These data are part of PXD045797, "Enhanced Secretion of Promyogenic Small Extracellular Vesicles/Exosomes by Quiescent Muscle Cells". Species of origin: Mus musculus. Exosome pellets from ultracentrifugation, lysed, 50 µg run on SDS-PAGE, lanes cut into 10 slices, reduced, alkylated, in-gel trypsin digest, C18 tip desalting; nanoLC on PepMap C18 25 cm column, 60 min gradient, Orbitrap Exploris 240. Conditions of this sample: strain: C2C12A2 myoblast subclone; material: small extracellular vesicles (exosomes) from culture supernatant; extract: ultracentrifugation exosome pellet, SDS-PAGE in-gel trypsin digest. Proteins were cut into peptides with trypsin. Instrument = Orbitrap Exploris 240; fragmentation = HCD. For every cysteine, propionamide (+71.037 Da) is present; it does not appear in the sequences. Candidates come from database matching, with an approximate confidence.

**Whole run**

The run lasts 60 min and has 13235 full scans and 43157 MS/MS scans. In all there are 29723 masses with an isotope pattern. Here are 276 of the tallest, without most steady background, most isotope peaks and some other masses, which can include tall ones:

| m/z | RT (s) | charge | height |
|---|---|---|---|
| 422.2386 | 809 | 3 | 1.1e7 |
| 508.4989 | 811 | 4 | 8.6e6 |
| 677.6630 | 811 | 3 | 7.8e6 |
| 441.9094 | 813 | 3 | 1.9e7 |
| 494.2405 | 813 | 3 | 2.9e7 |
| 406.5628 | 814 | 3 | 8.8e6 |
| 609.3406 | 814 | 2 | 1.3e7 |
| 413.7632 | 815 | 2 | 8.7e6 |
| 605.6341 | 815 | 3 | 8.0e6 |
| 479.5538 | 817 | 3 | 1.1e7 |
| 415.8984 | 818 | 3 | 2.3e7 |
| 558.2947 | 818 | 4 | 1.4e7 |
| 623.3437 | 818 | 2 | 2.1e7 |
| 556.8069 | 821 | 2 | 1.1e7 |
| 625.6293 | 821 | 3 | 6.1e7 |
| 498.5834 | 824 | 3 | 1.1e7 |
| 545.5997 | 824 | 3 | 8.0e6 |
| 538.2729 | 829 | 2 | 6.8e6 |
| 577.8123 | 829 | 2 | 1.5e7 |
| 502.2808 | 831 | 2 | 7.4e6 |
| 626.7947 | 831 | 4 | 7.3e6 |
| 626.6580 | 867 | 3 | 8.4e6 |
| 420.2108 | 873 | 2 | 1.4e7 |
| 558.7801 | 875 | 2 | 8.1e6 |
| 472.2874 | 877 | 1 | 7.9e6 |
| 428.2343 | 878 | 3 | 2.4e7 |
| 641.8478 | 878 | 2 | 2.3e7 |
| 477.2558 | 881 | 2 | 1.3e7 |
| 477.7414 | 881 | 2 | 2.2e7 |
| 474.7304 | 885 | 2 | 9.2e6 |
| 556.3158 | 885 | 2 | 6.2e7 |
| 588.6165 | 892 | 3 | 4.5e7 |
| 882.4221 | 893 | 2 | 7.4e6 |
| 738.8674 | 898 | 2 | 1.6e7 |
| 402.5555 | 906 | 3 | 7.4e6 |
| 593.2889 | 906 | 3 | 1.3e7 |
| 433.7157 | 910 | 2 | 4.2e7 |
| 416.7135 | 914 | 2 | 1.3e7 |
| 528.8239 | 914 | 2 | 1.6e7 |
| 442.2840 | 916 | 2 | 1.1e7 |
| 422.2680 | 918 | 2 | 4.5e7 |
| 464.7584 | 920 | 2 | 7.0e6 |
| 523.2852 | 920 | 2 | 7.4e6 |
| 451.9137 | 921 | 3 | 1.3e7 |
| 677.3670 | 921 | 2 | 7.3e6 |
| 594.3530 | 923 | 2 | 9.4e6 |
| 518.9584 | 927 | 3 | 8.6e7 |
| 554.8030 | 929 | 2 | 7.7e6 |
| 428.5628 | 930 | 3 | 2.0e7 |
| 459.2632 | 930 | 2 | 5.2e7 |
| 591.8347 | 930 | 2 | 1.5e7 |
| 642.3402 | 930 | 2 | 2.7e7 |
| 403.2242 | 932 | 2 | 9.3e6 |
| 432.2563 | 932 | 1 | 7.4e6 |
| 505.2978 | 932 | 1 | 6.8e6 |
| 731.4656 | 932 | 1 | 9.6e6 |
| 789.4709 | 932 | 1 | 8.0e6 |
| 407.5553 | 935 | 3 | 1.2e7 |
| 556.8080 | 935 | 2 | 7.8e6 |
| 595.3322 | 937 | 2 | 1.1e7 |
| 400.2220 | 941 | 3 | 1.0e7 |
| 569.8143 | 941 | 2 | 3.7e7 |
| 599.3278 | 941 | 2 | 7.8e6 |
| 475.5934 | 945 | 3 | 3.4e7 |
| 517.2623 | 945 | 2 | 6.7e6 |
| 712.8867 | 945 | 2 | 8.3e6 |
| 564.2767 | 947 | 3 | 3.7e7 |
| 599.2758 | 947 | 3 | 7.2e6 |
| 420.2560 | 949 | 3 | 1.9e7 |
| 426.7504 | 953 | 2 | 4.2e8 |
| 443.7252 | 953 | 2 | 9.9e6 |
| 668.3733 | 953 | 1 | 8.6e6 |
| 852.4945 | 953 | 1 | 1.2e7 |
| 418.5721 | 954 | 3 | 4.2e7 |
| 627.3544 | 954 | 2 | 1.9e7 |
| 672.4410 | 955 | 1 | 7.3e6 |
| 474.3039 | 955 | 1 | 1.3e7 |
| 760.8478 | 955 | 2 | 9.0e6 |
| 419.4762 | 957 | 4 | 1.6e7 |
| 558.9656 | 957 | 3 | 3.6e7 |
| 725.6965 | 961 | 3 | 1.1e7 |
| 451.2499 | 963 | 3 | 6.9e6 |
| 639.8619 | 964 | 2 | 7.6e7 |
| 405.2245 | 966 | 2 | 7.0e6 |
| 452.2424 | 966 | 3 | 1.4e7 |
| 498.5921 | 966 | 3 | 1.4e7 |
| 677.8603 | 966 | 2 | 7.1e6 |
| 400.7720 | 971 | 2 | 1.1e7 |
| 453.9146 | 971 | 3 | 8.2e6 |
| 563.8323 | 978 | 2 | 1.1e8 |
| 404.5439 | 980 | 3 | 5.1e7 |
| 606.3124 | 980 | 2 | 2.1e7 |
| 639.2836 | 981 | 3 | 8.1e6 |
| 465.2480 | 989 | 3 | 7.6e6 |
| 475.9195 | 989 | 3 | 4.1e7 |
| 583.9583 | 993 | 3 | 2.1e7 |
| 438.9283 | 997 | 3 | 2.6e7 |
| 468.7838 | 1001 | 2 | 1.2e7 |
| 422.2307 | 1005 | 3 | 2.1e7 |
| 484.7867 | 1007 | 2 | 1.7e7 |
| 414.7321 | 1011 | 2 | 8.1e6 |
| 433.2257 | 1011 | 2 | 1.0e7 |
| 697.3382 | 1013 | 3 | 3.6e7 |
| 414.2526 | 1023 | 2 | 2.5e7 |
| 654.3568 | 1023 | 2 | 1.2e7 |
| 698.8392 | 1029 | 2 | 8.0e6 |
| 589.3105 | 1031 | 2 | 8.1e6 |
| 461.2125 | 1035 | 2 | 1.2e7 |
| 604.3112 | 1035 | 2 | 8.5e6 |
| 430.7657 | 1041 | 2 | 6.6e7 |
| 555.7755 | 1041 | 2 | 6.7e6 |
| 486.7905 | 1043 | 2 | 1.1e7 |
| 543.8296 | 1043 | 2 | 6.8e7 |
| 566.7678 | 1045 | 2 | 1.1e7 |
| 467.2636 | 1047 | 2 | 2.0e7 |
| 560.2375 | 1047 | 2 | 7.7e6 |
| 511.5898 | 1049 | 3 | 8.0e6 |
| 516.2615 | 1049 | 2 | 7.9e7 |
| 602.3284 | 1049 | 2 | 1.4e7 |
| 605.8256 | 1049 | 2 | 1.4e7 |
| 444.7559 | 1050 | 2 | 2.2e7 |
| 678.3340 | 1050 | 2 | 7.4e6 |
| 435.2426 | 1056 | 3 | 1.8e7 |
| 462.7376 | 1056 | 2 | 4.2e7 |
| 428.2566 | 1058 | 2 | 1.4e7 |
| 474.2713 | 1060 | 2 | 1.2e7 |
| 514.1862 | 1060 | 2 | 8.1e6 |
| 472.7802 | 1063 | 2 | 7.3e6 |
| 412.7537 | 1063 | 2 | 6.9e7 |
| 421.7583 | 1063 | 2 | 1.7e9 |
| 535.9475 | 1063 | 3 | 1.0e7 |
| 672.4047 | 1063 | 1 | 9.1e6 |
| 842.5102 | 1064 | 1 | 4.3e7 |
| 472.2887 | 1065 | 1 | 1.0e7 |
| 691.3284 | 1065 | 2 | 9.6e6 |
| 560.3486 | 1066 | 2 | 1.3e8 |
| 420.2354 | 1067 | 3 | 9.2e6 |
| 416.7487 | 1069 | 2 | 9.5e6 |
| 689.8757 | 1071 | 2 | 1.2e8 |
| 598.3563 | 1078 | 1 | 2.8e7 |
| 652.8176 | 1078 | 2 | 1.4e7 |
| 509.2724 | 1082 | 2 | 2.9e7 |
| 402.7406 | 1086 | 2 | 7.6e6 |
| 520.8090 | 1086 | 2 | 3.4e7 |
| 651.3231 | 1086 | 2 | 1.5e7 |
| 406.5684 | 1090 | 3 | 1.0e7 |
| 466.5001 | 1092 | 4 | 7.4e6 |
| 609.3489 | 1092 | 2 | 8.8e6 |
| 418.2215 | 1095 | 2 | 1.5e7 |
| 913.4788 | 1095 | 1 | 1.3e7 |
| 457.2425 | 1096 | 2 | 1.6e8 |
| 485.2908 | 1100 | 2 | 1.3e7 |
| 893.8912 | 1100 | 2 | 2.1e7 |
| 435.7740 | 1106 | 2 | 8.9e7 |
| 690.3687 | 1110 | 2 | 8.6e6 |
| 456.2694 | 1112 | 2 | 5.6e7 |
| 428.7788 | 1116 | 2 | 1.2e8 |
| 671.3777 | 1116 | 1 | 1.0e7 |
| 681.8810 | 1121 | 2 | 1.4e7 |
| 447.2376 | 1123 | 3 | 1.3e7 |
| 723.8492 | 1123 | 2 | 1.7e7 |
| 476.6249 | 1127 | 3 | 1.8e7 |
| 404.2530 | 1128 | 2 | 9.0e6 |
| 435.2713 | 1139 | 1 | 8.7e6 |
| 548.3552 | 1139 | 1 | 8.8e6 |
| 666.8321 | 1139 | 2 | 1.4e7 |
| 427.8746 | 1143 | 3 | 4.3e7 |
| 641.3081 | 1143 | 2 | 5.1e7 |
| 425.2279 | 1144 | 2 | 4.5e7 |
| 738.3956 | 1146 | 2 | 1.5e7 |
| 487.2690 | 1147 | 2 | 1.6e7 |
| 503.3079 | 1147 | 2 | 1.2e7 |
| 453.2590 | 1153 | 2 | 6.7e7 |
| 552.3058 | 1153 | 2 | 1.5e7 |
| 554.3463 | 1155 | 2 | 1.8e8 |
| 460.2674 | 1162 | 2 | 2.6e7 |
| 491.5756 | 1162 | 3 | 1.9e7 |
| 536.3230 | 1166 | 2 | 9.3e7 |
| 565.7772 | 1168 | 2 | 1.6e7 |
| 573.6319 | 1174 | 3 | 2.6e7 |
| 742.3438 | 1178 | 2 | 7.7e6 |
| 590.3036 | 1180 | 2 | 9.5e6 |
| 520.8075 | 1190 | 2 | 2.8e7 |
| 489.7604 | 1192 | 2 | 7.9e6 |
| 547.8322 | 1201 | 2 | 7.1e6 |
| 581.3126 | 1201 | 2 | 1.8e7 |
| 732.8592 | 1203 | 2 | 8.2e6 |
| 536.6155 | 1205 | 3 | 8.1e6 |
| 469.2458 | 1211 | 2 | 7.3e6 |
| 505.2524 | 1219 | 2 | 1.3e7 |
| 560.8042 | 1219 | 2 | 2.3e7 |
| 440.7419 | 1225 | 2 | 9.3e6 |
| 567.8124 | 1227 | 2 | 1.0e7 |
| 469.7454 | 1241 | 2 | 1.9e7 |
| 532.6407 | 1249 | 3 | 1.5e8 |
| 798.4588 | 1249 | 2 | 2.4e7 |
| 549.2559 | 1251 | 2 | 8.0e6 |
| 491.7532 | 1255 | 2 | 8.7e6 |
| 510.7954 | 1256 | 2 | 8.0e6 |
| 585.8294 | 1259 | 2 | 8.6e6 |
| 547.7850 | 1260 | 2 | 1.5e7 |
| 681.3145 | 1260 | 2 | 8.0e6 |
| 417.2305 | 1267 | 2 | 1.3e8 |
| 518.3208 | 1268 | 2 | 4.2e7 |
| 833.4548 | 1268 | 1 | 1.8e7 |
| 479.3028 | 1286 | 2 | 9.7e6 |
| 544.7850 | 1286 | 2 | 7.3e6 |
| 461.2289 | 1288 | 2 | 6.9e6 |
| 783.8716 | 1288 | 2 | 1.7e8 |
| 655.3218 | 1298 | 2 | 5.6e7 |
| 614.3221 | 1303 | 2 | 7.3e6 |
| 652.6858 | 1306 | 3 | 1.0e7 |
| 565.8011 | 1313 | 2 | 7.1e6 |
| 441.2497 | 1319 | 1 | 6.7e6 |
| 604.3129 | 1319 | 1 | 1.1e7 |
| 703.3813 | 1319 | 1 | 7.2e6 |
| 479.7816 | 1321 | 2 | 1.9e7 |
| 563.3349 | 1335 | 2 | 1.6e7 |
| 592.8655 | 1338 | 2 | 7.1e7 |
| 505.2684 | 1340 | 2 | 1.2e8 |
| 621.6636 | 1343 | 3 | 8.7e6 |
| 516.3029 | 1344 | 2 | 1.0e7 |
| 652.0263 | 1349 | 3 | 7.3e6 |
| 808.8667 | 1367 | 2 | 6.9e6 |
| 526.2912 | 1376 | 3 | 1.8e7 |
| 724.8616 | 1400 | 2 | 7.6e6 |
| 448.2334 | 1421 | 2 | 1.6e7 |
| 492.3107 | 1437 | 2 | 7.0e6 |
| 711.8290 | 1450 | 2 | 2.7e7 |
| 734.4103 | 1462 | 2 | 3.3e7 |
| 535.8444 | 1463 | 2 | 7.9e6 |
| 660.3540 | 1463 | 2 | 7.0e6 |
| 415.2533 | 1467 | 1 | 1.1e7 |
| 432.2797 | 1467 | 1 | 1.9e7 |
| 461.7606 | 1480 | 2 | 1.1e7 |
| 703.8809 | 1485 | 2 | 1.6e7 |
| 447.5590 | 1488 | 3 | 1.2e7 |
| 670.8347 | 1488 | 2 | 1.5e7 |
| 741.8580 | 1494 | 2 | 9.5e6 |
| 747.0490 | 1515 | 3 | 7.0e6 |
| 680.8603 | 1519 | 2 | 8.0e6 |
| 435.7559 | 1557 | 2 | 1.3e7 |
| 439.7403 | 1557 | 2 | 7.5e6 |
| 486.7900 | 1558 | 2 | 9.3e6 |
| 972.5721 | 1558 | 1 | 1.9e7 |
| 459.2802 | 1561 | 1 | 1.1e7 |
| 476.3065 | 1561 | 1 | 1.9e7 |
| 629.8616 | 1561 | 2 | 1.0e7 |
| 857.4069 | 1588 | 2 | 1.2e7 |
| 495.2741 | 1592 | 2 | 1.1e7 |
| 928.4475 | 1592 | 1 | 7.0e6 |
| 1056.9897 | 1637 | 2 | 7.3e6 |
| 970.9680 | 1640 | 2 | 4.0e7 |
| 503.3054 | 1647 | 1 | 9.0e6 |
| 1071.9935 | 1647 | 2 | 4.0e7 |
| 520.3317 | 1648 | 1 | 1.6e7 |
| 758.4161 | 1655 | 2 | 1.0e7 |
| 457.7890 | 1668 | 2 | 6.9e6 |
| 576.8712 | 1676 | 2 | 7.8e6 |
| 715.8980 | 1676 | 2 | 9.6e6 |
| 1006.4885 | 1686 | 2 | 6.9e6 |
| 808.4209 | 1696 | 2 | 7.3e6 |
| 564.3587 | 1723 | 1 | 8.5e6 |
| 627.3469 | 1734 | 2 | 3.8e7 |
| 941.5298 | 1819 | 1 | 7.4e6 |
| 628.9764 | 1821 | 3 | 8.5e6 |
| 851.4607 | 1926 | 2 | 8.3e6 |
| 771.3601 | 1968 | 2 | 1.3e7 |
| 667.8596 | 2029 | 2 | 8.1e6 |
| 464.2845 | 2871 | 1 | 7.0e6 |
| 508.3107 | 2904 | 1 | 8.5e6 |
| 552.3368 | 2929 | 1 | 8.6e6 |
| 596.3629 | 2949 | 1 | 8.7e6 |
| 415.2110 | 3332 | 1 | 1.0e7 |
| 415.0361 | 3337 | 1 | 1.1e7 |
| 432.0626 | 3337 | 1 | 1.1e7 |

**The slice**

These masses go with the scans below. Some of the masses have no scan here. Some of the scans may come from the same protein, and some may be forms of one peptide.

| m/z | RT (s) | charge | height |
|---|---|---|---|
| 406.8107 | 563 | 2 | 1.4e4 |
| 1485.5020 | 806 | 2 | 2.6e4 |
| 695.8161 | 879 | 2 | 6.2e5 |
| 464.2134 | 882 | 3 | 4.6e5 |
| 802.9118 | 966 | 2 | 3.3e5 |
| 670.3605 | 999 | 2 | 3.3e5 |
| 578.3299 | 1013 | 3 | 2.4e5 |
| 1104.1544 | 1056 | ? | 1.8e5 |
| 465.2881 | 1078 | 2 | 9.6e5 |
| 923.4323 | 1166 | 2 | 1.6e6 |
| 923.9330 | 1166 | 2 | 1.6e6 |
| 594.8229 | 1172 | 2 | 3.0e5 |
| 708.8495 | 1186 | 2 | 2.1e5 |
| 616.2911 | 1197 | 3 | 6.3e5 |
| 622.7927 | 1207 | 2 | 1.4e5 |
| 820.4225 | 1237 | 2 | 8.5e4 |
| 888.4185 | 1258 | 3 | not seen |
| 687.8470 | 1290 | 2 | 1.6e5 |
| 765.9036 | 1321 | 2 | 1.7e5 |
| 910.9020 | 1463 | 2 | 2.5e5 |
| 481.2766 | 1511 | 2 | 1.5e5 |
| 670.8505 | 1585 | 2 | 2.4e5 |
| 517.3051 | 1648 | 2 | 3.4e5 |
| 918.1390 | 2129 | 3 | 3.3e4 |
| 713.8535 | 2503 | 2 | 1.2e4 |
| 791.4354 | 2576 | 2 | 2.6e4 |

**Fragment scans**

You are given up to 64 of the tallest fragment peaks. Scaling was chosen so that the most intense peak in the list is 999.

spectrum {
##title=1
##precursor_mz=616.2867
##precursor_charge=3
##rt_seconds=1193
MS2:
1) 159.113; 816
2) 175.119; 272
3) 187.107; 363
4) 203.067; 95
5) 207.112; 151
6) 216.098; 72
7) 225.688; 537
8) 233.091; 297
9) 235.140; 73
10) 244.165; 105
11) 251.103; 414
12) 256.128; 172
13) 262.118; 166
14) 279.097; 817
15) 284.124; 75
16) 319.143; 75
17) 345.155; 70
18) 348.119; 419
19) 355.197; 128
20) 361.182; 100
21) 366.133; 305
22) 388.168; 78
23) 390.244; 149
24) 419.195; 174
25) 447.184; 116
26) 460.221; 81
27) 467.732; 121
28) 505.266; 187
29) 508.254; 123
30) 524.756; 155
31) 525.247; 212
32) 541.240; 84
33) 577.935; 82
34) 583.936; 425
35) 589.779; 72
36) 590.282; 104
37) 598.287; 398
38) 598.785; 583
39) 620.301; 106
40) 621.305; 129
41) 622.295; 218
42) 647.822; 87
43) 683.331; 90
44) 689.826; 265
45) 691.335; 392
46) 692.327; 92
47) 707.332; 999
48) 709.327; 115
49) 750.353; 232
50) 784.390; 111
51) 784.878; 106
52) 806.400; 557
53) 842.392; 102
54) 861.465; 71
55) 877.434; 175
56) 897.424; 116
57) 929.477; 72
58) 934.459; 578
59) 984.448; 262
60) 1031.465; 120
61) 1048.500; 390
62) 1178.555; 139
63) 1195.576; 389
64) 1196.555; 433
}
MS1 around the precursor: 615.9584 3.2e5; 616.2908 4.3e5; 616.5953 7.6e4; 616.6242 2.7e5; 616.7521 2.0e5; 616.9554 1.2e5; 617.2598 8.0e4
Ions assigned: nothing assigned
Assignment: no peptide assigned

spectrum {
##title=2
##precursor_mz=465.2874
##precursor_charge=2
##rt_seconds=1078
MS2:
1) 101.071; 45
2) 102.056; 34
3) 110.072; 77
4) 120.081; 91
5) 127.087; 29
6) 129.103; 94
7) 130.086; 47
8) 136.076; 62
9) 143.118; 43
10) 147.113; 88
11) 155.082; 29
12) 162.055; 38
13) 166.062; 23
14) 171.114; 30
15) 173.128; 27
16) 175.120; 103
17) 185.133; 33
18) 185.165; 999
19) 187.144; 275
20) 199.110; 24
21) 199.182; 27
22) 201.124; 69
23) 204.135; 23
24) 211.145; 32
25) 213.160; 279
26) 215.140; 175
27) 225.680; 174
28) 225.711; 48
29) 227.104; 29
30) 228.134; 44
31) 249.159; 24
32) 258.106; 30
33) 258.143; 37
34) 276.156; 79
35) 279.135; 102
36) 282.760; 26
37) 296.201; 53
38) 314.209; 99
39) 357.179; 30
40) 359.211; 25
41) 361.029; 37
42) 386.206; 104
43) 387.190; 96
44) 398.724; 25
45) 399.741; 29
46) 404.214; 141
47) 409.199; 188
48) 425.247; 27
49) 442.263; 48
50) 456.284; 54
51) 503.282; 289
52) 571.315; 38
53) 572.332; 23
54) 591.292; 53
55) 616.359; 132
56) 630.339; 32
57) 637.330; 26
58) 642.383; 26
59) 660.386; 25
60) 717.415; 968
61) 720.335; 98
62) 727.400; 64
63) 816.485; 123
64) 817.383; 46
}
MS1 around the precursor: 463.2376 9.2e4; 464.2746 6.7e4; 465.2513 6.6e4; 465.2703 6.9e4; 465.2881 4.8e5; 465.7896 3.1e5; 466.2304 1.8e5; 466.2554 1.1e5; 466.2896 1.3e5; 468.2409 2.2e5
Ions assigned: y1 +K 147.113; y2 +E 276.156; y3 +Q 404.214; y4 +V 503.282; y6 +TL 717.415; y6²⁺ 359.211; y7 +V 816.485; b2 +LV 213.160; b3 +T 314.209; y1-H2O 129.103; y1-NH3 130.086; y2-H2O 258.143; y3-H2O 386.206; y3-NH3 387.190; y7-H2O²⁺ 399.741; b3-H2O 296.201; a2 185.165; parent-H2O²⁺ 456.284; int VT-CO 173.128; int TL-CO 187.144; int VT 201.124; int TL 215.140; int VQ 228.134; int VQE 357.179; int TLVQ 442.263; immonium Q 101.071; immonium E 102.056
Assignment: LVTLVQEK (confidence 99%)
From: Myosin-3 (Myh3, P13541)

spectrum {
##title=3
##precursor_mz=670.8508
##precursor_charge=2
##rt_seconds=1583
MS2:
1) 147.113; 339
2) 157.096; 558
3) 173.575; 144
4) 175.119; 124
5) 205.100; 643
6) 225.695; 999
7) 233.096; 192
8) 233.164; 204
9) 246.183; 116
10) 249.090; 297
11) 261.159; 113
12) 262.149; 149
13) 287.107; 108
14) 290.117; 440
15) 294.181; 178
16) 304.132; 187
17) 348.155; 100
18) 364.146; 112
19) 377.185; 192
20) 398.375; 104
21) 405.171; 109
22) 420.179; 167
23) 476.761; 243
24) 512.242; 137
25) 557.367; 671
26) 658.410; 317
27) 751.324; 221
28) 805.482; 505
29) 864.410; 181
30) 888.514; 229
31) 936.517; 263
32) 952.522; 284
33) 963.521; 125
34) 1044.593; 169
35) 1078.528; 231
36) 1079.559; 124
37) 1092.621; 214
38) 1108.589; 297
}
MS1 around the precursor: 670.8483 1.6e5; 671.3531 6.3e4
Ions assigned: y1 +K 147.113; y2 +V 246.183; y5 +PLT 557.367; y6 +T 658.410; y7 +F 805.482; y8 +M(ox) 952.522; y8²⁺ 476.761; y10 +GV 1108.589; b2 +TM 233.096; b3 +G 290.117; y8-CH4SO 888.514; a2 205.100; int GV 157.096; int GVM(ox) 304.132
Assignment: TMGVM(ox)FTPLTVK (confidence 98%)
From: Eukaryotic translation initiation factor 3 subunit F (Eif3f, Q9DCH4)

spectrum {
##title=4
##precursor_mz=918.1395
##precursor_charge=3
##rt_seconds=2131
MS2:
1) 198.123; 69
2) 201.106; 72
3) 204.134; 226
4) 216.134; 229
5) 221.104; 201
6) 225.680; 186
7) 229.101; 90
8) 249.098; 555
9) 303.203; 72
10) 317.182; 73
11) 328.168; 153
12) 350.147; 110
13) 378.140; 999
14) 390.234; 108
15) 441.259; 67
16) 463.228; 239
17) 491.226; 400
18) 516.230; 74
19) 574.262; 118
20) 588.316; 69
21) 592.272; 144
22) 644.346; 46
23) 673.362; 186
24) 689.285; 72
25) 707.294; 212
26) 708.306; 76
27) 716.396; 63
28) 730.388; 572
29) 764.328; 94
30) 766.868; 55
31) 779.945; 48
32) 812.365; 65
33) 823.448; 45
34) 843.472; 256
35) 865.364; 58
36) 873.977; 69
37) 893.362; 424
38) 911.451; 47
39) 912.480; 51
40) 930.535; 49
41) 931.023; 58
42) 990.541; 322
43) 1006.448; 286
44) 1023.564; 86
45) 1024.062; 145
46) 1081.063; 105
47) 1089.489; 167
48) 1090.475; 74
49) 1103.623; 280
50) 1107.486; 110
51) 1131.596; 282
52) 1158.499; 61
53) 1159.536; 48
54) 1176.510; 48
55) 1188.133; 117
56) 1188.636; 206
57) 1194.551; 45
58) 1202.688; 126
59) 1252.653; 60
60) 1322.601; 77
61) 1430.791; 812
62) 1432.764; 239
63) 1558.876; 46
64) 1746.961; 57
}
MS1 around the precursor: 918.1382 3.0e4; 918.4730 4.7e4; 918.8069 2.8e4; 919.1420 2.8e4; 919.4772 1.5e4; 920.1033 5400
Ions assigned: y2 +GK 204.134; y3 +V 303.203; y4 +S 390.234; y6 +PW 673.362; y7 +G 730.388; y8 +L 843.472; y9 +F 990.541; y10 +L 1103.623; y11 +V 1202.688; y13 +PM 1430.791; y14 +K 1558.876; y14²⁺ 779.945; y15²⁺ +S 823.448; y16 +T 1746.961; y16²⁺ 873.977; y17²⁺ +I 930.535; y19²⁺ +GE 1023.564; y20²⁺ +D 1081.063; y21²⁺ +T 1131.596; y22²⁺ +I 1188.133; y23²⁺ +E 1252.653; b2 +(pyro)-QH 249.098; b3 +E 378.140; b4 +I 491.226; b5 +T 592.272; b6 +D 707.294; b7 +G 764.328; b8 +E 893.362; b9 +I 1006.448; b10 +T 1107.486; b12 +SK 1322.601; b5-H2O 574.262; b6-H2O 689.285; b10-H2O 1089.489; b10-NH3 1090.475; b11-H2O 1176.510; b14-H2O²⁺ 766.868; a2 221.104; a3 350.147; a4 463.228; a8 865.364; int SK-H2O 198.123; int PM-CO 201.106; int SK 216.134; int PM 229.101; int TSK 317.182; int PMV 328.168; y19²⁺+i 1024.062; y22²⁺+i 1188.636
Assignment: (pyro)-QHEITDGEITSKPMVLFLGPWSVGK (confidence 99%)
From: Sarcalumenin (Srl, Q7TQ48)

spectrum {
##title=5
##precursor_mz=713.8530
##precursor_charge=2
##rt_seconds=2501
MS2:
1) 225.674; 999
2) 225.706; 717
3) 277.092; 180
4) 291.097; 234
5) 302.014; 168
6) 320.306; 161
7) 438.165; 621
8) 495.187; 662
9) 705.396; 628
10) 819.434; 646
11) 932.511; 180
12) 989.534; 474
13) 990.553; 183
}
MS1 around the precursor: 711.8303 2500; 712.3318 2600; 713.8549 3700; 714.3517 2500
Ions assigned: y6 705.396; y7 +N 819.434; y8 +I 932.511; y9 +G 989.534; b2 +(fo)-DF 291.097; b3 +F 438.165; b4 +G 495.187
Assignment: (fo)-DFFGINPISNFK (confidence 40%)
From: Sarcalumenin (Srl, Q7TQ48), if the peptide is right

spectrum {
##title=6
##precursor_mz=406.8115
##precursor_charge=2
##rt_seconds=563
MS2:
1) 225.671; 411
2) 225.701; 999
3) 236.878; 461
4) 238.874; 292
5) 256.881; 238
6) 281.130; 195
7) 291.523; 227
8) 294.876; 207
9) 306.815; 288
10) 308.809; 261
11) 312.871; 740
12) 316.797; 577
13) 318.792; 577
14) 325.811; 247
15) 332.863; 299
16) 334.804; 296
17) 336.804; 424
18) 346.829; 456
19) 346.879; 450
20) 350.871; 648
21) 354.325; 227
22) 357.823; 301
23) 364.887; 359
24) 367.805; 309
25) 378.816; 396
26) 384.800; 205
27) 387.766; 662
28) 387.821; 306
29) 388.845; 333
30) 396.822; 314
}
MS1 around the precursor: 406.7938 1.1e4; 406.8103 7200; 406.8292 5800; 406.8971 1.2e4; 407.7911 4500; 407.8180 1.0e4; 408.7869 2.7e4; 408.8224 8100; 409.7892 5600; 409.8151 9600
Ions assigned: nothing assigned
Assignment: unknown

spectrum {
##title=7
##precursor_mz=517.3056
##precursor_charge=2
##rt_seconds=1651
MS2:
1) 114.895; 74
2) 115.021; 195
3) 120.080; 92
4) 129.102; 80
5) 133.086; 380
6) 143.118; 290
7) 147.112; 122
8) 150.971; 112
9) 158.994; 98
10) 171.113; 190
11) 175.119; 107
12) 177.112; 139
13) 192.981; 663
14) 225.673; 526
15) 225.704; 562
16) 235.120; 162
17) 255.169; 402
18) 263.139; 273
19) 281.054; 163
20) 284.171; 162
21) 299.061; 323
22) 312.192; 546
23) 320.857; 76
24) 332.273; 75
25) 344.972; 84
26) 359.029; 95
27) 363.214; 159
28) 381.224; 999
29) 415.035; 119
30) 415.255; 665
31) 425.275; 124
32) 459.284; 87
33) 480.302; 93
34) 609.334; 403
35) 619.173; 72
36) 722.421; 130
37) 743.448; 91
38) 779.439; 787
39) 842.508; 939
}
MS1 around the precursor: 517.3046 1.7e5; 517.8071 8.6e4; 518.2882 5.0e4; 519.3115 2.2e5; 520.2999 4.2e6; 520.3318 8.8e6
Ions assigned: y1 +K 147.112; y2 +H 284.171; y3 +P 381.224; y5 +EV 609.334; y6 +I 722.421; y7 +G 779.439; b2 +(fo)-LI 255.169; b3 +G 312.192; b4 +I 425.275; y1-H2O 129.102; y3-H2O 363.214
Assignment: (fo)-LIGIEVPHK (confidence 90%)
From: Sarcalumenin (Srl, Q7TQ48)

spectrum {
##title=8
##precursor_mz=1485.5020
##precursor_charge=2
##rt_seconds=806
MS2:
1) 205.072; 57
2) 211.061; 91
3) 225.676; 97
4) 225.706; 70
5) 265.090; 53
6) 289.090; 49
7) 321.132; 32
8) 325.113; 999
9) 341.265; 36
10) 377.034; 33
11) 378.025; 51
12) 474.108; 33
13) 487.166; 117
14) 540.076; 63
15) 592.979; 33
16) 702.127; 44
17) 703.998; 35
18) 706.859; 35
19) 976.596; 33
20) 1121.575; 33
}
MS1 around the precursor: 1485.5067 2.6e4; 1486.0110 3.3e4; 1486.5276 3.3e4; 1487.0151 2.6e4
Ions assigned: nothing assigned
Assignment: none found

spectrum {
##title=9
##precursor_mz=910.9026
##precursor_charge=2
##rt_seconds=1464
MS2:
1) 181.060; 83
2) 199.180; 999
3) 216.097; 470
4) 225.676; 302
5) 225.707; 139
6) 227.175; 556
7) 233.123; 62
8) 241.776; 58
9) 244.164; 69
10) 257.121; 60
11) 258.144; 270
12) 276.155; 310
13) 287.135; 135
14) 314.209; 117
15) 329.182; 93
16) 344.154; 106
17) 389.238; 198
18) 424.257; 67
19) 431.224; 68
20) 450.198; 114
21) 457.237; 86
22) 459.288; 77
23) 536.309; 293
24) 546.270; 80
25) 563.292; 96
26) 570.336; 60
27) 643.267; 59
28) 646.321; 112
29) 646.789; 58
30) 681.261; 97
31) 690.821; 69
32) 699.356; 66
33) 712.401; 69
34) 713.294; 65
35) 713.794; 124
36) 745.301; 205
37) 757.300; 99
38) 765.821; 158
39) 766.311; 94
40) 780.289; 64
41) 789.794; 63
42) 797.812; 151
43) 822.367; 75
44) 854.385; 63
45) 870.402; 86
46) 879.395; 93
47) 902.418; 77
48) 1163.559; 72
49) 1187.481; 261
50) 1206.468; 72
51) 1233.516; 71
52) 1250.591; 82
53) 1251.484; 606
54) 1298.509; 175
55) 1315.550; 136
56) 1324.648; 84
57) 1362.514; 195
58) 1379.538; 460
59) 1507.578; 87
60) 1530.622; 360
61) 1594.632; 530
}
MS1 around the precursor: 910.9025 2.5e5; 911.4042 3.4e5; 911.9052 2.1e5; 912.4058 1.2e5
Ions assigned: y10 1251.484; y11 +Q 1379.538; y12 +Q 1507.578; y13 +S 1594.632; b2 +LL 227.175; b3 +S 314.209; y11-NH3 1362.514; b4-H2O 424.257; a2 199.180; int LSQ 329.182; int SQQ 344.154; int LSQQ 457.237
Assignment: LLSQQCSYMGGCFLE (confidence 35%)
From: Sarcalumenin (Srl, Q7TQ48), if the peptide is right

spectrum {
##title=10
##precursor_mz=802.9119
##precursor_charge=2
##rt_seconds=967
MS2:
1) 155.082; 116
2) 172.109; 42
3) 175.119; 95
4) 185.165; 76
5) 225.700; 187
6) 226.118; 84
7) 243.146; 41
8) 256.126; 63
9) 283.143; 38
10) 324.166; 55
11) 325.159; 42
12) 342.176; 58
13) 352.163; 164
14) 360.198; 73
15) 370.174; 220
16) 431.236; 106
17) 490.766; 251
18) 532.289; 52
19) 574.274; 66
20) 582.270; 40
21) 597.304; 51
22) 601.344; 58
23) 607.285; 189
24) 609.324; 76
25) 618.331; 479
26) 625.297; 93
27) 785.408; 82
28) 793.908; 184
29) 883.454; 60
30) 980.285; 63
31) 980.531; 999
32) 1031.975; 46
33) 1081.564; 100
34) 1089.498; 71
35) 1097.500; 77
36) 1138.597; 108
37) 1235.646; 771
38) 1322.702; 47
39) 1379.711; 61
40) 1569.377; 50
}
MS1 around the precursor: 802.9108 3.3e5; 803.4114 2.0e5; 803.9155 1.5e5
Ions assigned: y1 +R 175.119; y3 +GQ 360.198; y4 +A 431.236; y6 +GI 601.344; y10 980.531; y10²⁺ 490.766; y11 +T 1081.564; y12 +G 1138.597; y13 +P 1235.646; y13²⁺ 618.331; y14 +S 1322.702; y15 +G 1379.711; b2 +GP 155.082; b3 +A 226.118; b4 +G 283.143; b5 +S 370.174; b8 +PGT 625.297; y11-H2O²⁺ 532.289; y13-H2O²⁺ 609.324; b5-H2O 352.163; b8-H2O 607.285; a5 342.176; a8 597.304; parent-H2O²⁺ 793.908
Assignment: GPAGSPGTPGPQGIAGQR (confidence 99%)
From: Collagen alpha-1(I) chain (Col1a1, P11087)

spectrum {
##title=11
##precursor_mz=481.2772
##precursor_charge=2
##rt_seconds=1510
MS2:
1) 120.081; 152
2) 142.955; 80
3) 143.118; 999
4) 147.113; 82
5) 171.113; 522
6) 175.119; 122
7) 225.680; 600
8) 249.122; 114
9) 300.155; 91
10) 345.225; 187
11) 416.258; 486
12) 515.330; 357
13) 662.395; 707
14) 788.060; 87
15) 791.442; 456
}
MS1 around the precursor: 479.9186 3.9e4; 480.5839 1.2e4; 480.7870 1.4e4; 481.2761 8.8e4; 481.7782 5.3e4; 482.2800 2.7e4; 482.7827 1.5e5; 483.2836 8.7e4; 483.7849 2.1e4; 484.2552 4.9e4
Ions assigned: y1 +R 175.119; y3 +AV 345.225; y4 +A 416.258; y5 +V 515.330; y6 +F 662.395; y7 +E 791.442; b2 +VA 171.113; b3 +E 300.155; a2 143.118; immonium F 120.081
Assignment: VAEFVAAVR (confidence 99%)
From: Diphosphomevalonate decarboxylase (Mvd, Q99JF5)

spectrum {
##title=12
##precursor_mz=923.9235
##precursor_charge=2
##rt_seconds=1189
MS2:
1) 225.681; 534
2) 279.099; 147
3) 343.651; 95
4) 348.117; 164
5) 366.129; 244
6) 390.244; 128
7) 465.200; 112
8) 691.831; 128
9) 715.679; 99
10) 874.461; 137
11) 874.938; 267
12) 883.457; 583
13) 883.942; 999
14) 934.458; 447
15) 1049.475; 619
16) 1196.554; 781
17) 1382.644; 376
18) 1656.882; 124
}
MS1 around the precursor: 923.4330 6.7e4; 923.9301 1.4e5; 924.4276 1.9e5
Ions assigned: y3 +SKR 390.244; y9 934.458; y10 +N(deam) 1049.475; y11 +F 1196.554; y13 +SV 1382.644; y13²⁺ 691.831; b2 +YD 279.099; b3 +S 366.129; b4 +V 465.200; b3-H2O 348.117
Assignment: YDSVSVFN(deam)GAVSDDSKR (confidence 90%)
From: Procollagen C-endopeptidase enhancer 1 (Pcolce, Q61398)

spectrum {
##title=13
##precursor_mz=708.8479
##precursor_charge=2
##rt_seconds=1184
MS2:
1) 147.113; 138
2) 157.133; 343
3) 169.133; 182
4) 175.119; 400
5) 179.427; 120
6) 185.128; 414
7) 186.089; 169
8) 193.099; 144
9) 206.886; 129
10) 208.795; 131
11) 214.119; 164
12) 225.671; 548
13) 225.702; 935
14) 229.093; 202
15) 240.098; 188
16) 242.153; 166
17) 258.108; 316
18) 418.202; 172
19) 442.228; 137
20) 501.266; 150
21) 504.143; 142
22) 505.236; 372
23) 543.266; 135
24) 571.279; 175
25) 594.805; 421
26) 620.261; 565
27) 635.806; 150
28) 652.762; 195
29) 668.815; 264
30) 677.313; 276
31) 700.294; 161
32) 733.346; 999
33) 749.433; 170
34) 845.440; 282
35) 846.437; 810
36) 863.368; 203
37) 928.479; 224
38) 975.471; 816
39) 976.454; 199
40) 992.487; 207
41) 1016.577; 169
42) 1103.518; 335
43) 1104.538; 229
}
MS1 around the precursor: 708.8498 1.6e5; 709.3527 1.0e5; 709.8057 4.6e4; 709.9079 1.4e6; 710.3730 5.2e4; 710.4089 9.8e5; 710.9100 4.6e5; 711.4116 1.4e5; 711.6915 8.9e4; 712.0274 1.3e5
Ions assigned: y1 +R 175.119; y3 +NE 418.202; y4 +S 505.236; y5 +D 620.261; y6 +L 733.346; y7 +L 846.437; y8 +E 975.471; y9 +Q 1103.518; b2 +LA 185.128; b4 +EQ 442.228; b5 +E 571.279; y9-H2O²⁺ 543.266; a2 157.133; int EQ-H2O 240.098; int EQ 258.108
Assignment: LAEQELLDSNER (confidence 90%)
From: Myosin-3 (Myh3, P13541)

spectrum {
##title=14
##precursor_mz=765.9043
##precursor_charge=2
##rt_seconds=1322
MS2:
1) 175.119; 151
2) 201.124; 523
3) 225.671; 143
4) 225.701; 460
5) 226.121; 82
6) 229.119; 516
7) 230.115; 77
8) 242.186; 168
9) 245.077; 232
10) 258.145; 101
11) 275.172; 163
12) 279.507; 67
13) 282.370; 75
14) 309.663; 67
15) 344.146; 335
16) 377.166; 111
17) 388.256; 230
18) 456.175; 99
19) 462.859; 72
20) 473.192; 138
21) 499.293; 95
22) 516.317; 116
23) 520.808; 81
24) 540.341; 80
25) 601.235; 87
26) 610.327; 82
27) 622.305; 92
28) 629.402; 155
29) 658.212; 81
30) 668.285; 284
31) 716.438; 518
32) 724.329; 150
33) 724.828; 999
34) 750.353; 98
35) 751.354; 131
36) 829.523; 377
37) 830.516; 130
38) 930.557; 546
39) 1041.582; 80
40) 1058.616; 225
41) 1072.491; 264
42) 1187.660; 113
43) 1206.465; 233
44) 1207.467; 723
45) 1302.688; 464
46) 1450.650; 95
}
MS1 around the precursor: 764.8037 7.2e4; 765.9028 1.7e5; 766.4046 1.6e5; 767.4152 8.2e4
Ions assigned: y2 +QK 275.172; y3 +L 388.256; y4 +Q 516.317; y5 +L 629.402; y6 +S 716.438; y7 +L 829.523; y8 +T 930.557; y9 +Q 1058.616; y10 +E 1187.660; y11 +D 1302.688; b2 +VE 229.119; b3 +D 344.146; b4 +E 473.192; b5 +Q 601.235; y2-NH3 258.145; y4-NH3 499.293; y9-NH3 1041.582; y9-H2O²⁺ 520.808; a2 201.124; int QT 230.115; int ED 245.077
Assignment: VEDEQTLSLQLQK (confidence 99%)
From: Myosin-3 (Myh3, P13541)

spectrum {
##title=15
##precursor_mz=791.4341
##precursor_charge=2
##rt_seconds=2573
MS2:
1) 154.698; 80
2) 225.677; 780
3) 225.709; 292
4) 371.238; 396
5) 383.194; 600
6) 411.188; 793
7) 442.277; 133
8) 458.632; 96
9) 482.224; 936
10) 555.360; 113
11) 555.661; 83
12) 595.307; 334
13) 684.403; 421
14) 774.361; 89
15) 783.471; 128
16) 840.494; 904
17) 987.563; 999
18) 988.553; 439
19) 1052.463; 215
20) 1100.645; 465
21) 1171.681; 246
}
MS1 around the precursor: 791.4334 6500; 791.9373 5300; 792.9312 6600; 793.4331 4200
Ions assigned: y3 +PVR 371.238; y4 +A 442.277; y5 +L 555.360; y6 +E 684.403; y7 +V 783.471; y8 +G 840.494; y9 +F 987.563; y10 +L 1100.645; y11 +A 1171.681; b4 411.188; b5 +A 482.224; b6 +L 595.307; a4 383.194
Assignment: (pyro)-QEGLALFGVELAPVR (confidence 99%)
From: Pre-B-cell leukemia transcription factor-interacting protein 1 (Pbxip1, Q3TVI8)

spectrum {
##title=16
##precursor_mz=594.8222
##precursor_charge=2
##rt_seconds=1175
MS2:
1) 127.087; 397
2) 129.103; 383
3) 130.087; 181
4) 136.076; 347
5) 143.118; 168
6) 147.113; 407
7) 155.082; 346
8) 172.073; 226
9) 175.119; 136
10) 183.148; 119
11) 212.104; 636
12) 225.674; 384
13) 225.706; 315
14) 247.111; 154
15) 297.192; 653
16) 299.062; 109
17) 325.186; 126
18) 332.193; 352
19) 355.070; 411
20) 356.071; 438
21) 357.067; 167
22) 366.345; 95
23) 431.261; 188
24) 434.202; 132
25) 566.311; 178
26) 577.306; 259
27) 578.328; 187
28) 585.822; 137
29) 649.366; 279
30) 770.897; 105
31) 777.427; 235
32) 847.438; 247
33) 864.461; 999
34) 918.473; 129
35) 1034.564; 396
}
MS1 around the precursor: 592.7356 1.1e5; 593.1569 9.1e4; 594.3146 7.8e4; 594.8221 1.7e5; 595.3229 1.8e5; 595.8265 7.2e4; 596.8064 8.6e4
Ions assigned: y1 +K 147.113; y3 +GQ 332.193; y4 +V 431.261; y5 +F 578.328; y6 +A 649.366; y7 +Q 777.427; y8 +S 864.461; y10 +GL 1034.564; y11²⁺ +P 566.311; b2 +GP 155.082; b3 +G 212.104; b4 +L 325.186; y1-H2O 129.103; y1-NH3 130.087; y8-NH3 847.438; a2 127.087; a4 297.192; parent-H2O²⁺ 585.822; int SQAF 434.202
Assignment: GPGLSQAFVGQK (confidence 99%)
From: Filamin-C (Flnc, Q8VHX6)

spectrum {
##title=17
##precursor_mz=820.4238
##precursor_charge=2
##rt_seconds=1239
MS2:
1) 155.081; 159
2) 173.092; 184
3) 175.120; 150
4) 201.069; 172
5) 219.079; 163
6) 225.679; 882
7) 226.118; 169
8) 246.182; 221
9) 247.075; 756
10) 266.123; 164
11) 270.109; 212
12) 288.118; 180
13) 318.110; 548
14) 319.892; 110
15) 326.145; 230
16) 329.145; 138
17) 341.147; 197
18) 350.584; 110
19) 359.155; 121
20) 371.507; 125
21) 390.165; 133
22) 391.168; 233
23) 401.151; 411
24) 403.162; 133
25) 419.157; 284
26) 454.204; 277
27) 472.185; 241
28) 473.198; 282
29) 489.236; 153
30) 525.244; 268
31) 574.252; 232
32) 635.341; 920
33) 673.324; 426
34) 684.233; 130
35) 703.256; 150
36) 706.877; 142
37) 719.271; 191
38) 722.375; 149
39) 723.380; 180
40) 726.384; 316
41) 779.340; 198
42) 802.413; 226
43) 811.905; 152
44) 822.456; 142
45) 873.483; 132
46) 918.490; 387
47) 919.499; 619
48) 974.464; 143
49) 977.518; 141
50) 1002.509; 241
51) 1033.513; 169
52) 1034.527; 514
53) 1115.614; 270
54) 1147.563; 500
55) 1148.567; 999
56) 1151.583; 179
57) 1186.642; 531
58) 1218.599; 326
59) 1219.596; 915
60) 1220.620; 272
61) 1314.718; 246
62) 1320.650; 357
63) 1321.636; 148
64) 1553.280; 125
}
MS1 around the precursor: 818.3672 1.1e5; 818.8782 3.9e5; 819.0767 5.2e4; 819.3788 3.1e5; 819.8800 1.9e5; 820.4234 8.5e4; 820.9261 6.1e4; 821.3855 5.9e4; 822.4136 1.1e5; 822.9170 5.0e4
Ions assigned: y1 +R 175.120; y7 873.483; y8 +E 1002.509; y9 +L 1115.614; y10 +A 1186.642; y11 +Q 1314.718; y12²⁺ +H 726.384; b3 +TSH 326.145; b4 +Q 454.204; b5 +A 525.244; parent-NH3²⁺ 811.905
Assignment: TSHQALESELQQLR (confidence 99%)
From: Pre-B-cell leukemia transcription factor-interacting protein 1 (Pbxip1, Q3TVI8)

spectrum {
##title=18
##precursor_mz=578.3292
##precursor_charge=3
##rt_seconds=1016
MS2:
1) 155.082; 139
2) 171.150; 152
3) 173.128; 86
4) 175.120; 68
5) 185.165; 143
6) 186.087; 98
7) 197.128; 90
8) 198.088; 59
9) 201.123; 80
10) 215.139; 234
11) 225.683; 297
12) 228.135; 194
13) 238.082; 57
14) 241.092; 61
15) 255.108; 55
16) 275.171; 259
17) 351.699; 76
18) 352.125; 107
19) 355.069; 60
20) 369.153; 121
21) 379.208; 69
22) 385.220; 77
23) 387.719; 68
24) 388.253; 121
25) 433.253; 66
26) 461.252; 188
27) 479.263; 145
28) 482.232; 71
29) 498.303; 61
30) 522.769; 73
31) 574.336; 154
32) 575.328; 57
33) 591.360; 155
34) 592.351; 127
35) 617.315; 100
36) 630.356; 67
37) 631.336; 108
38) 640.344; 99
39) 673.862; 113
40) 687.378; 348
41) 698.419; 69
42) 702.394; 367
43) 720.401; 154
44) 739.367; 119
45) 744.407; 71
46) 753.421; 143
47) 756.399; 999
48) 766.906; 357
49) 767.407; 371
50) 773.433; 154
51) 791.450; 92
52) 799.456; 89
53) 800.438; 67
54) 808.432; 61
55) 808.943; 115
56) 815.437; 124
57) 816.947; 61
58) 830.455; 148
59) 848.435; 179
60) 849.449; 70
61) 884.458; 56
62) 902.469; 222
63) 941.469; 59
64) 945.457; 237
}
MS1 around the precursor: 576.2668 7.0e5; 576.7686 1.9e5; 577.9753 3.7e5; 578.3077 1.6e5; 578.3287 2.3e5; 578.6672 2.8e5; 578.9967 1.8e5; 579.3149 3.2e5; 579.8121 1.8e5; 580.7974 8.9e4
Ions assigned: y3 +HTK 385.220; y4 +I 498.303; y6 +SL 698.419; y7 +T 799.456; y11²⁺ 640.344; y13²⁺ +LL 753.421; b2 +VQ 228.135; b5 +LLH 591.360; y11-H2O²⁺ 631.336; y14-NH3²⁺ 808.943; b5-NH3 574.336
Assignment: VQLLHTQNTSLIHTK (confidence 90%)
From: Myosin-3 (Myh3, P13541)

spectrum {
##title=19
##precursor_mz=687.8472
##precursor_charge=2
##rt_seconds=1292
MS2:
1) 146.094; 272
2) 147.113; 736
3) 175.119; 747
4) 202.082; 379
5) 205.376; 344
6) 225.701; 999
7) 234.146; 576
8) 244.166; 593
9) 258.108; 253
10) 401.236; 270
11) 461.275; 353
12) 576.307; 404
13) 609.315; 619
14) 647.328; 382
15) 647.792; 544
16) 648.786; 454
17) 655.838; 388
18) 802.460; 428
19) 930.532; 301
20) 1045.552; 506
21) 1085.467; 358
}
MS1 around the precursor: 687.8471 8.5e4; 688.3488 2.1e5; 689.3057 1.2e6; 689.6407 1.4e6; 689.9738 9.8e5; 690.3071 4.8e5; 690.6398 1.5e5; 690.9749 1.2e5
Ions assigned: y1 +K 147.113; y2 +S 234.146; y4 +NL 461.275; y5 +N(deam) 576.307; y7 +IL 802.460; y8 +Q 930.532; y9 +D 1045.552; b2 +SN 202.082
Assignment: SNQDQILN(deam)NLSK (confidence 90%); SNQDQILNN(deam)LSK (confidence 5%)
From: Procollagen C-endopeptidase enhancer 1 (Pcolce, Q61398)

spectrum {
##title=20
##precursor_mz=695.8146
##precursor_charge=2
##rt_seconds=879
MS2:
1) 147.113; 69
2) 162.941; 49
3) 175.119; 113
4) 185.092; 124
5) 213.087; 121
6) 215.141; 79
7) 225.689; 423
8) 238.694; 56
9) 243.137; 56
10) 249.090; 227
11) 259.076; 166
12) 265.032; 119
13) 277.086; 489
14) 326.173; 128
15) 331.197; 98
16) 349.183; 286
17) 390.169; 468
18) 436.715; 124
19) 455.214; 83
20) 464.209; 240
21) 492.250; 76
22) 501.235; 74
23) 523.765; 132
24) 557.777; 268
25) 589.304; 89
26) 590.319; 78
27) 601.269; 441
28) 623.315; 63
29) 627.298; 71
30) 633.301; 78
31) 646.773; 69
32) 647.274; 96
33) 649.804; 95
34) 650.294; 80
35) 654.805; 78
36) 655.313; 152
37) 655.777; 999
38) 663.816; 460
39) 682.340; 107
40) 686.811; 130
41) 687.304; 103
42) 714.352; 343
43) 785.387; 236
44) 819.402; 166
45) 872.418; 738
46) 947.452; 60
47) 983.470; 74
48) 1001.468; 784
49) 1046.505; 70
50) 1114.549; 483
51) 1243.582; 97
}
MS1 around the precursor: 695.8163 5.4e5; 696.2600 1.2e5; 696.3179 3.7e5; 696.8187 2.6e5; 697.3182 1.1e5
Ions assigned: y1 +R 175.119; y3 +SS 349.183; y4 +D 464.209; y5 +H 601.269; y6 +L 714.352; y7 +A 785.387; y8 +S 872.418; y8²⁺ 436.715; y9 +E 1001.468; y9²⁺ 501.235; y10 +L 1114.549; y10²⁺ 557.777; y11 +E 1243.582; b2 +M(ox)E 277.086; b3 +L 390.169; b2-CH4SO 213.087; b2-H2O 259.076; b3-CH4SO 326.173; b8-H2O²⁺ 455.214; a2 249.090; parent-CH4SO²⁺ 663.816; parent-H2O²⁺ 686.811; parent-NH3²⁺ 687.304
Assignment: M(ox)ELESALHDSSR (confidence 99%)
From: Glypican-1 (Gpc1, Q9QZF2)

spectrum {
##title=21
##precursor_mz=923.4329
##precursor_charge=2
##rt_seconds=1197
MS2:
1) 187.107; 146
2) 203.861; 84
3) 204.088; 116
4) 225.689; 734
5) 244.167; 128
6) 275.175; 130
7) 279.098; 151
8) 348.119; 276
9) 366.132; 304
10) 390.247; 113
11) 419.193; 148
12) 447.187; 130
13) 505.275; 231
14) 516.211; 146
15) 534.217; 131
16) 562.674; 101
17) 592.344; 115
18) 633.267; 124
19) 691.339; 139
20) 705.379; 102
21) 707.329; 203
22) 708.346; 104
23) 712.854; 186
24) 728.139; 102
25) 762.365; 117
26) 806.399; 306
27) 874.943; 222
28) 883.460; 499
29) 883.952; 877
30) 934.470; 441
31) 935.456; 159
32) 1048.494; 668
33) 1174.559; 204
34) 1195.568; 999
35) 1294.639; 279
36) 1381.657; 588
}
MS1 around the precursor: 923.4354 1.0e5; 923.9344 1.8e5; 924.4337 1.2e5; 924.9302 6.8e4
Against scan 12, the neutral mass is about 0.98 Da lighter. Recurring here: that scan's b2, b3, y3 and y9. Moved by the same mass, divided by the ion's charge: that scan's y10 to 1048.494, y11 to 1195.568, y13 to 1381.657, y13²⁺ to 691.339.
Ions assigned: y3 +SKR 390.247; y4 +D 505.275; y6 +SD 707.329; y7 +V 806.399; y9 +GA 934.470; y10 +N 1048.494; y11 +F 1195.568; y12 +V 1294.639; y13 +S 1381.657; y13²⁺ 691.339; b2 +YD 279.098; b3 +S 366.132; b3-H2O 348.119; b4-H2O 447.187; b5-H2O 534.217; int SV 187.107
Assignment: YDSVSVFNGAVSDDSKR (confidence 99%)
From: Procollagen C-endopeptidase enhancer 1 (Pcolce, Q61398)

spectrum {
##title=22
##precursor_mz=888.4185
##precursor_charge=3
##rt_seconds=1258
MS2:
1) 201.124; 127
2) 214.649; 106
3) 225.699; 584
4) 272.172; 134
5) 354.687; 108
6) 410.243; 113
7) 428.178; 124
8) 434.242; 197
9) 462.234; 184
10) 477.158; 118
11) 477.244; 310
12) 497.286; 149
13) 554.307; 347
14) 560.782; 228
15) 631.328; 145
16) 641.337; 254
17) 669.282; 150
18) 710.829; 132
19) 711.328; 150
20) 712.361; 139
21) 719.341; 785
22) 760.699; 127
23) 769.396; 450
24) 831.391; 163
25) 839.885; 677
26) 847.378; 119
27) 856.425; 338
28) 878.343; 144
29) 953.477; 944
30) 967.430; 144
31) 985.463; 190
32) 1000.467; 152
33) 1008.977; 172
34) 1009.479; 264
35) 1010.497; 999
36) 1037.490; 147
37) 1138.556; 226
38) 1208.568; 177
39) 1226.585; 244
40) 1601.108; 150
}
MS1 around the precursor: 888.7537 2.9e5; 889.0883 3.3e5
Ions assigned: y2 +PR 272.172; y5 +PAG 497.286; y6 +G 554.307; y7 +S 641.337; y8 +A 712.361; y9 +G 769.396; y10 +S 856.425; y11 +P 953.477; y11²⁺ 477.244; y12 +G 1010.497; y13 +Q 1138.556; y16²⁺ +P(ox)GE 719.341; y19²⁺ +PGS 839.885; y23²⁺ 1008.977; y24²⁺ +G 1037.490; b5 462.234; b11 985.463; b14 +PGS 1226.585; y13-H2O²⁺ 560.782; y16-NH3²⁺ 710.829; y19-NH3²⁺ 831.391; y23-NH3²⁺ 1000.467; b14-H2O 1208.568; a5 434.242; int P(ox)GEQ 428.178; y16-NH3²⁺+i 711.328; y23²⁺+i 1009.479
Assignment: GFSGLQGPPGSPGSP(ox)GEQGPSGASGPAGPR (confidence 70%)
From: Collagen alpha-1(I) chain (Col1a1, P11087), if the peptide is right

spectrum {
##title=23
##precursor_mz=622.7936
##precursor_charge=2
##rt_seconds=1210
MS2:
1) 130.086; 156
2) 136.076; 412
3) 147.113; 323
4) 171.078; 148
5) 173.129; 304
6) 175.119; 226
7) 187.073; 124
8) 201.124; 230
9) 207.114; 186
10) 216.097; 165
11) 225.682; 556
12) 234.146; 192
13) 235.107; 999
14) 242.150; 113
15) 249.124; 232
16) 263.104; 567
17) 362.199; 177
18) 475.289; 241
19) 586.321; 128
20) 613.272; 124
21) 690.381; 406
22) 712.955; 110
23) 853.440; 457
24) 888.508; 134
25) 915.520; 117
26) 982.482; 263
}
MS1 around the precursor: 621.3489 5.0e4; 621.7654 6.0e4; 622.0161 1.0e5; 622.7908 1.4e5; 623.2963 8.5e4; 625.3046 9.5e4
Ions assigned: y1 +K 147.113; y2 +S 234.146; y3 +Q 362.199; y4 +L 475.289; y6 +SQ 690.381; y7 +Y 853.440; y8 +E 982.482; b2 +DF 263.104; y1-NH3 130.086; y5-NH3 586.321; a2 235.107; int SQ 216.097; int QL 242.150; immonium Y 136.076
Assignment: DFEYSQLQSK (confidence 99%)
From: Myosin-3 (Myh3, P13541)

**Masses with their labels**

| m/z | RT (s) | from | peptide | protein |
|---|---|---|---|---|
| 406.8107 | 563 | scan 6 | unknown | - |
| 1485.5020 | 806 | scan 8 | unknown | - |
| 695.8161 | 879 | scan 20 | M(ox)ELESALHDSSR | Gpc1 |
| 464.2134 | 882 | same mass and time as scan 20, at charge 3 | M(ox)ELESALHDSSR | Gpc1 |
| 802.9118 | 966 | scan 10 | GPAGSPGTPGPQGIAGQR | Col1a1 |
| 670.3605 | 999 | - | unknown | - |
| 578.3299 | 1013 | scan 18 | VQLLHTQNTSLIHTK | Myh3 |
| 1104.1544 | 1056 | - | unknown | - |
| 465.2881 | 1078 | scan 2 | LVTLVQEK | Myh3 |
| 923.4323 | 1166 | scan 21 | YDSVSVFNGAVSDDSKR | Pcolce |
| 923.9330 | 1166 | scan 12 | YDSVSVFN(deam)GAVSDDSKR | Pcolce |
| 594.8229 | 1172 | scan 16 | GPGLSQAFVGQK | Flnc |
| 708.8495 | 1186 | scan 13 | LAEQELLDSNER | Myh3 |
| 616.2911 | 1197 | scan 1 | unknown | - |
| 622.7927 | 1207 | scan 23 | DFEYSQLQSK | Myh3 |
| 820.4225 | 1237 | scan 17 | TSHQALESELQQLR | Pbxip1 |
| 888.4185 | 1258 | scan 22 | GFSGLQGPPGSPGSP(ox)GEQGPSGASGPAGPR (uncertain) | Col1a1, if the peptide is right |
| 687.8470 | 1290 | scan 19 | SNQDQILN(deam)NLSK (site uncertain) | Pcolce |
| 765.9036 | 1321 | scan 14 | VEDEQTLSLQLQK | Myh3 |
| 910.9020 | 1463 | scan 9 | LLSQQCSYMGGCFLE (only a guess) | Srl, if the peptide is right |
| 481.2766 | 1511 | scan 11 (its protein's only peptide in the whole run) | VAEFVAAVR | Mvd (rests on one peptide) |
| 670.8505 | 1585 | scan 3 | TMGVM(ox)FTPLTVK | Eif3f |
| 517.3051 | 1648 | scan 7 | (fo)-LIGIEVPHK | Srl |
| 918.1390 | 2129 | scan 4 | (pyro)-QHEITDGEITSKPMVLFLGPWSVGK | Srl |
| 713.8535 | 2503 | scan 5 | (fo)-DFFGINPISNFK (only a guess) | Srl, if the peptide is right |
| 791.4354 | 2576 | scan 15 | (pyro)-QEGLALFGVELAPVR | Pbxip1 |

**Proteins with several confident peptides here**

- Scans 2, 13, 14, 18 and 23: 5 peptides of Myosin-3 (Myh3, P13541). These scans cover residues 878-885, 1085-1107 and 1702-1728 of its 1940 residues.
- Scans 4 and 7: 2 peptides of Sarcalumenin (Srl, Q7TQ48). These scans cover residues 81-105 and 172-180 of its 472 residues. Scans 5 and 9 may belong here too.
- Scans 12, 19 and 21: 2 peptides of Procollagen C-endopeptidase enhancer 1 (Pcolce, Q61398). These scans cover residues 214-230 and 446-457 of its 468 residues.
- Scans 15 and 17: 2 peptides of Pre-B-cell leukemia transcription factor-interacting protein 1 (Pbxip1, Q3TVI8). These scans cover residues 322-335 and 593-607 of its 727 residues.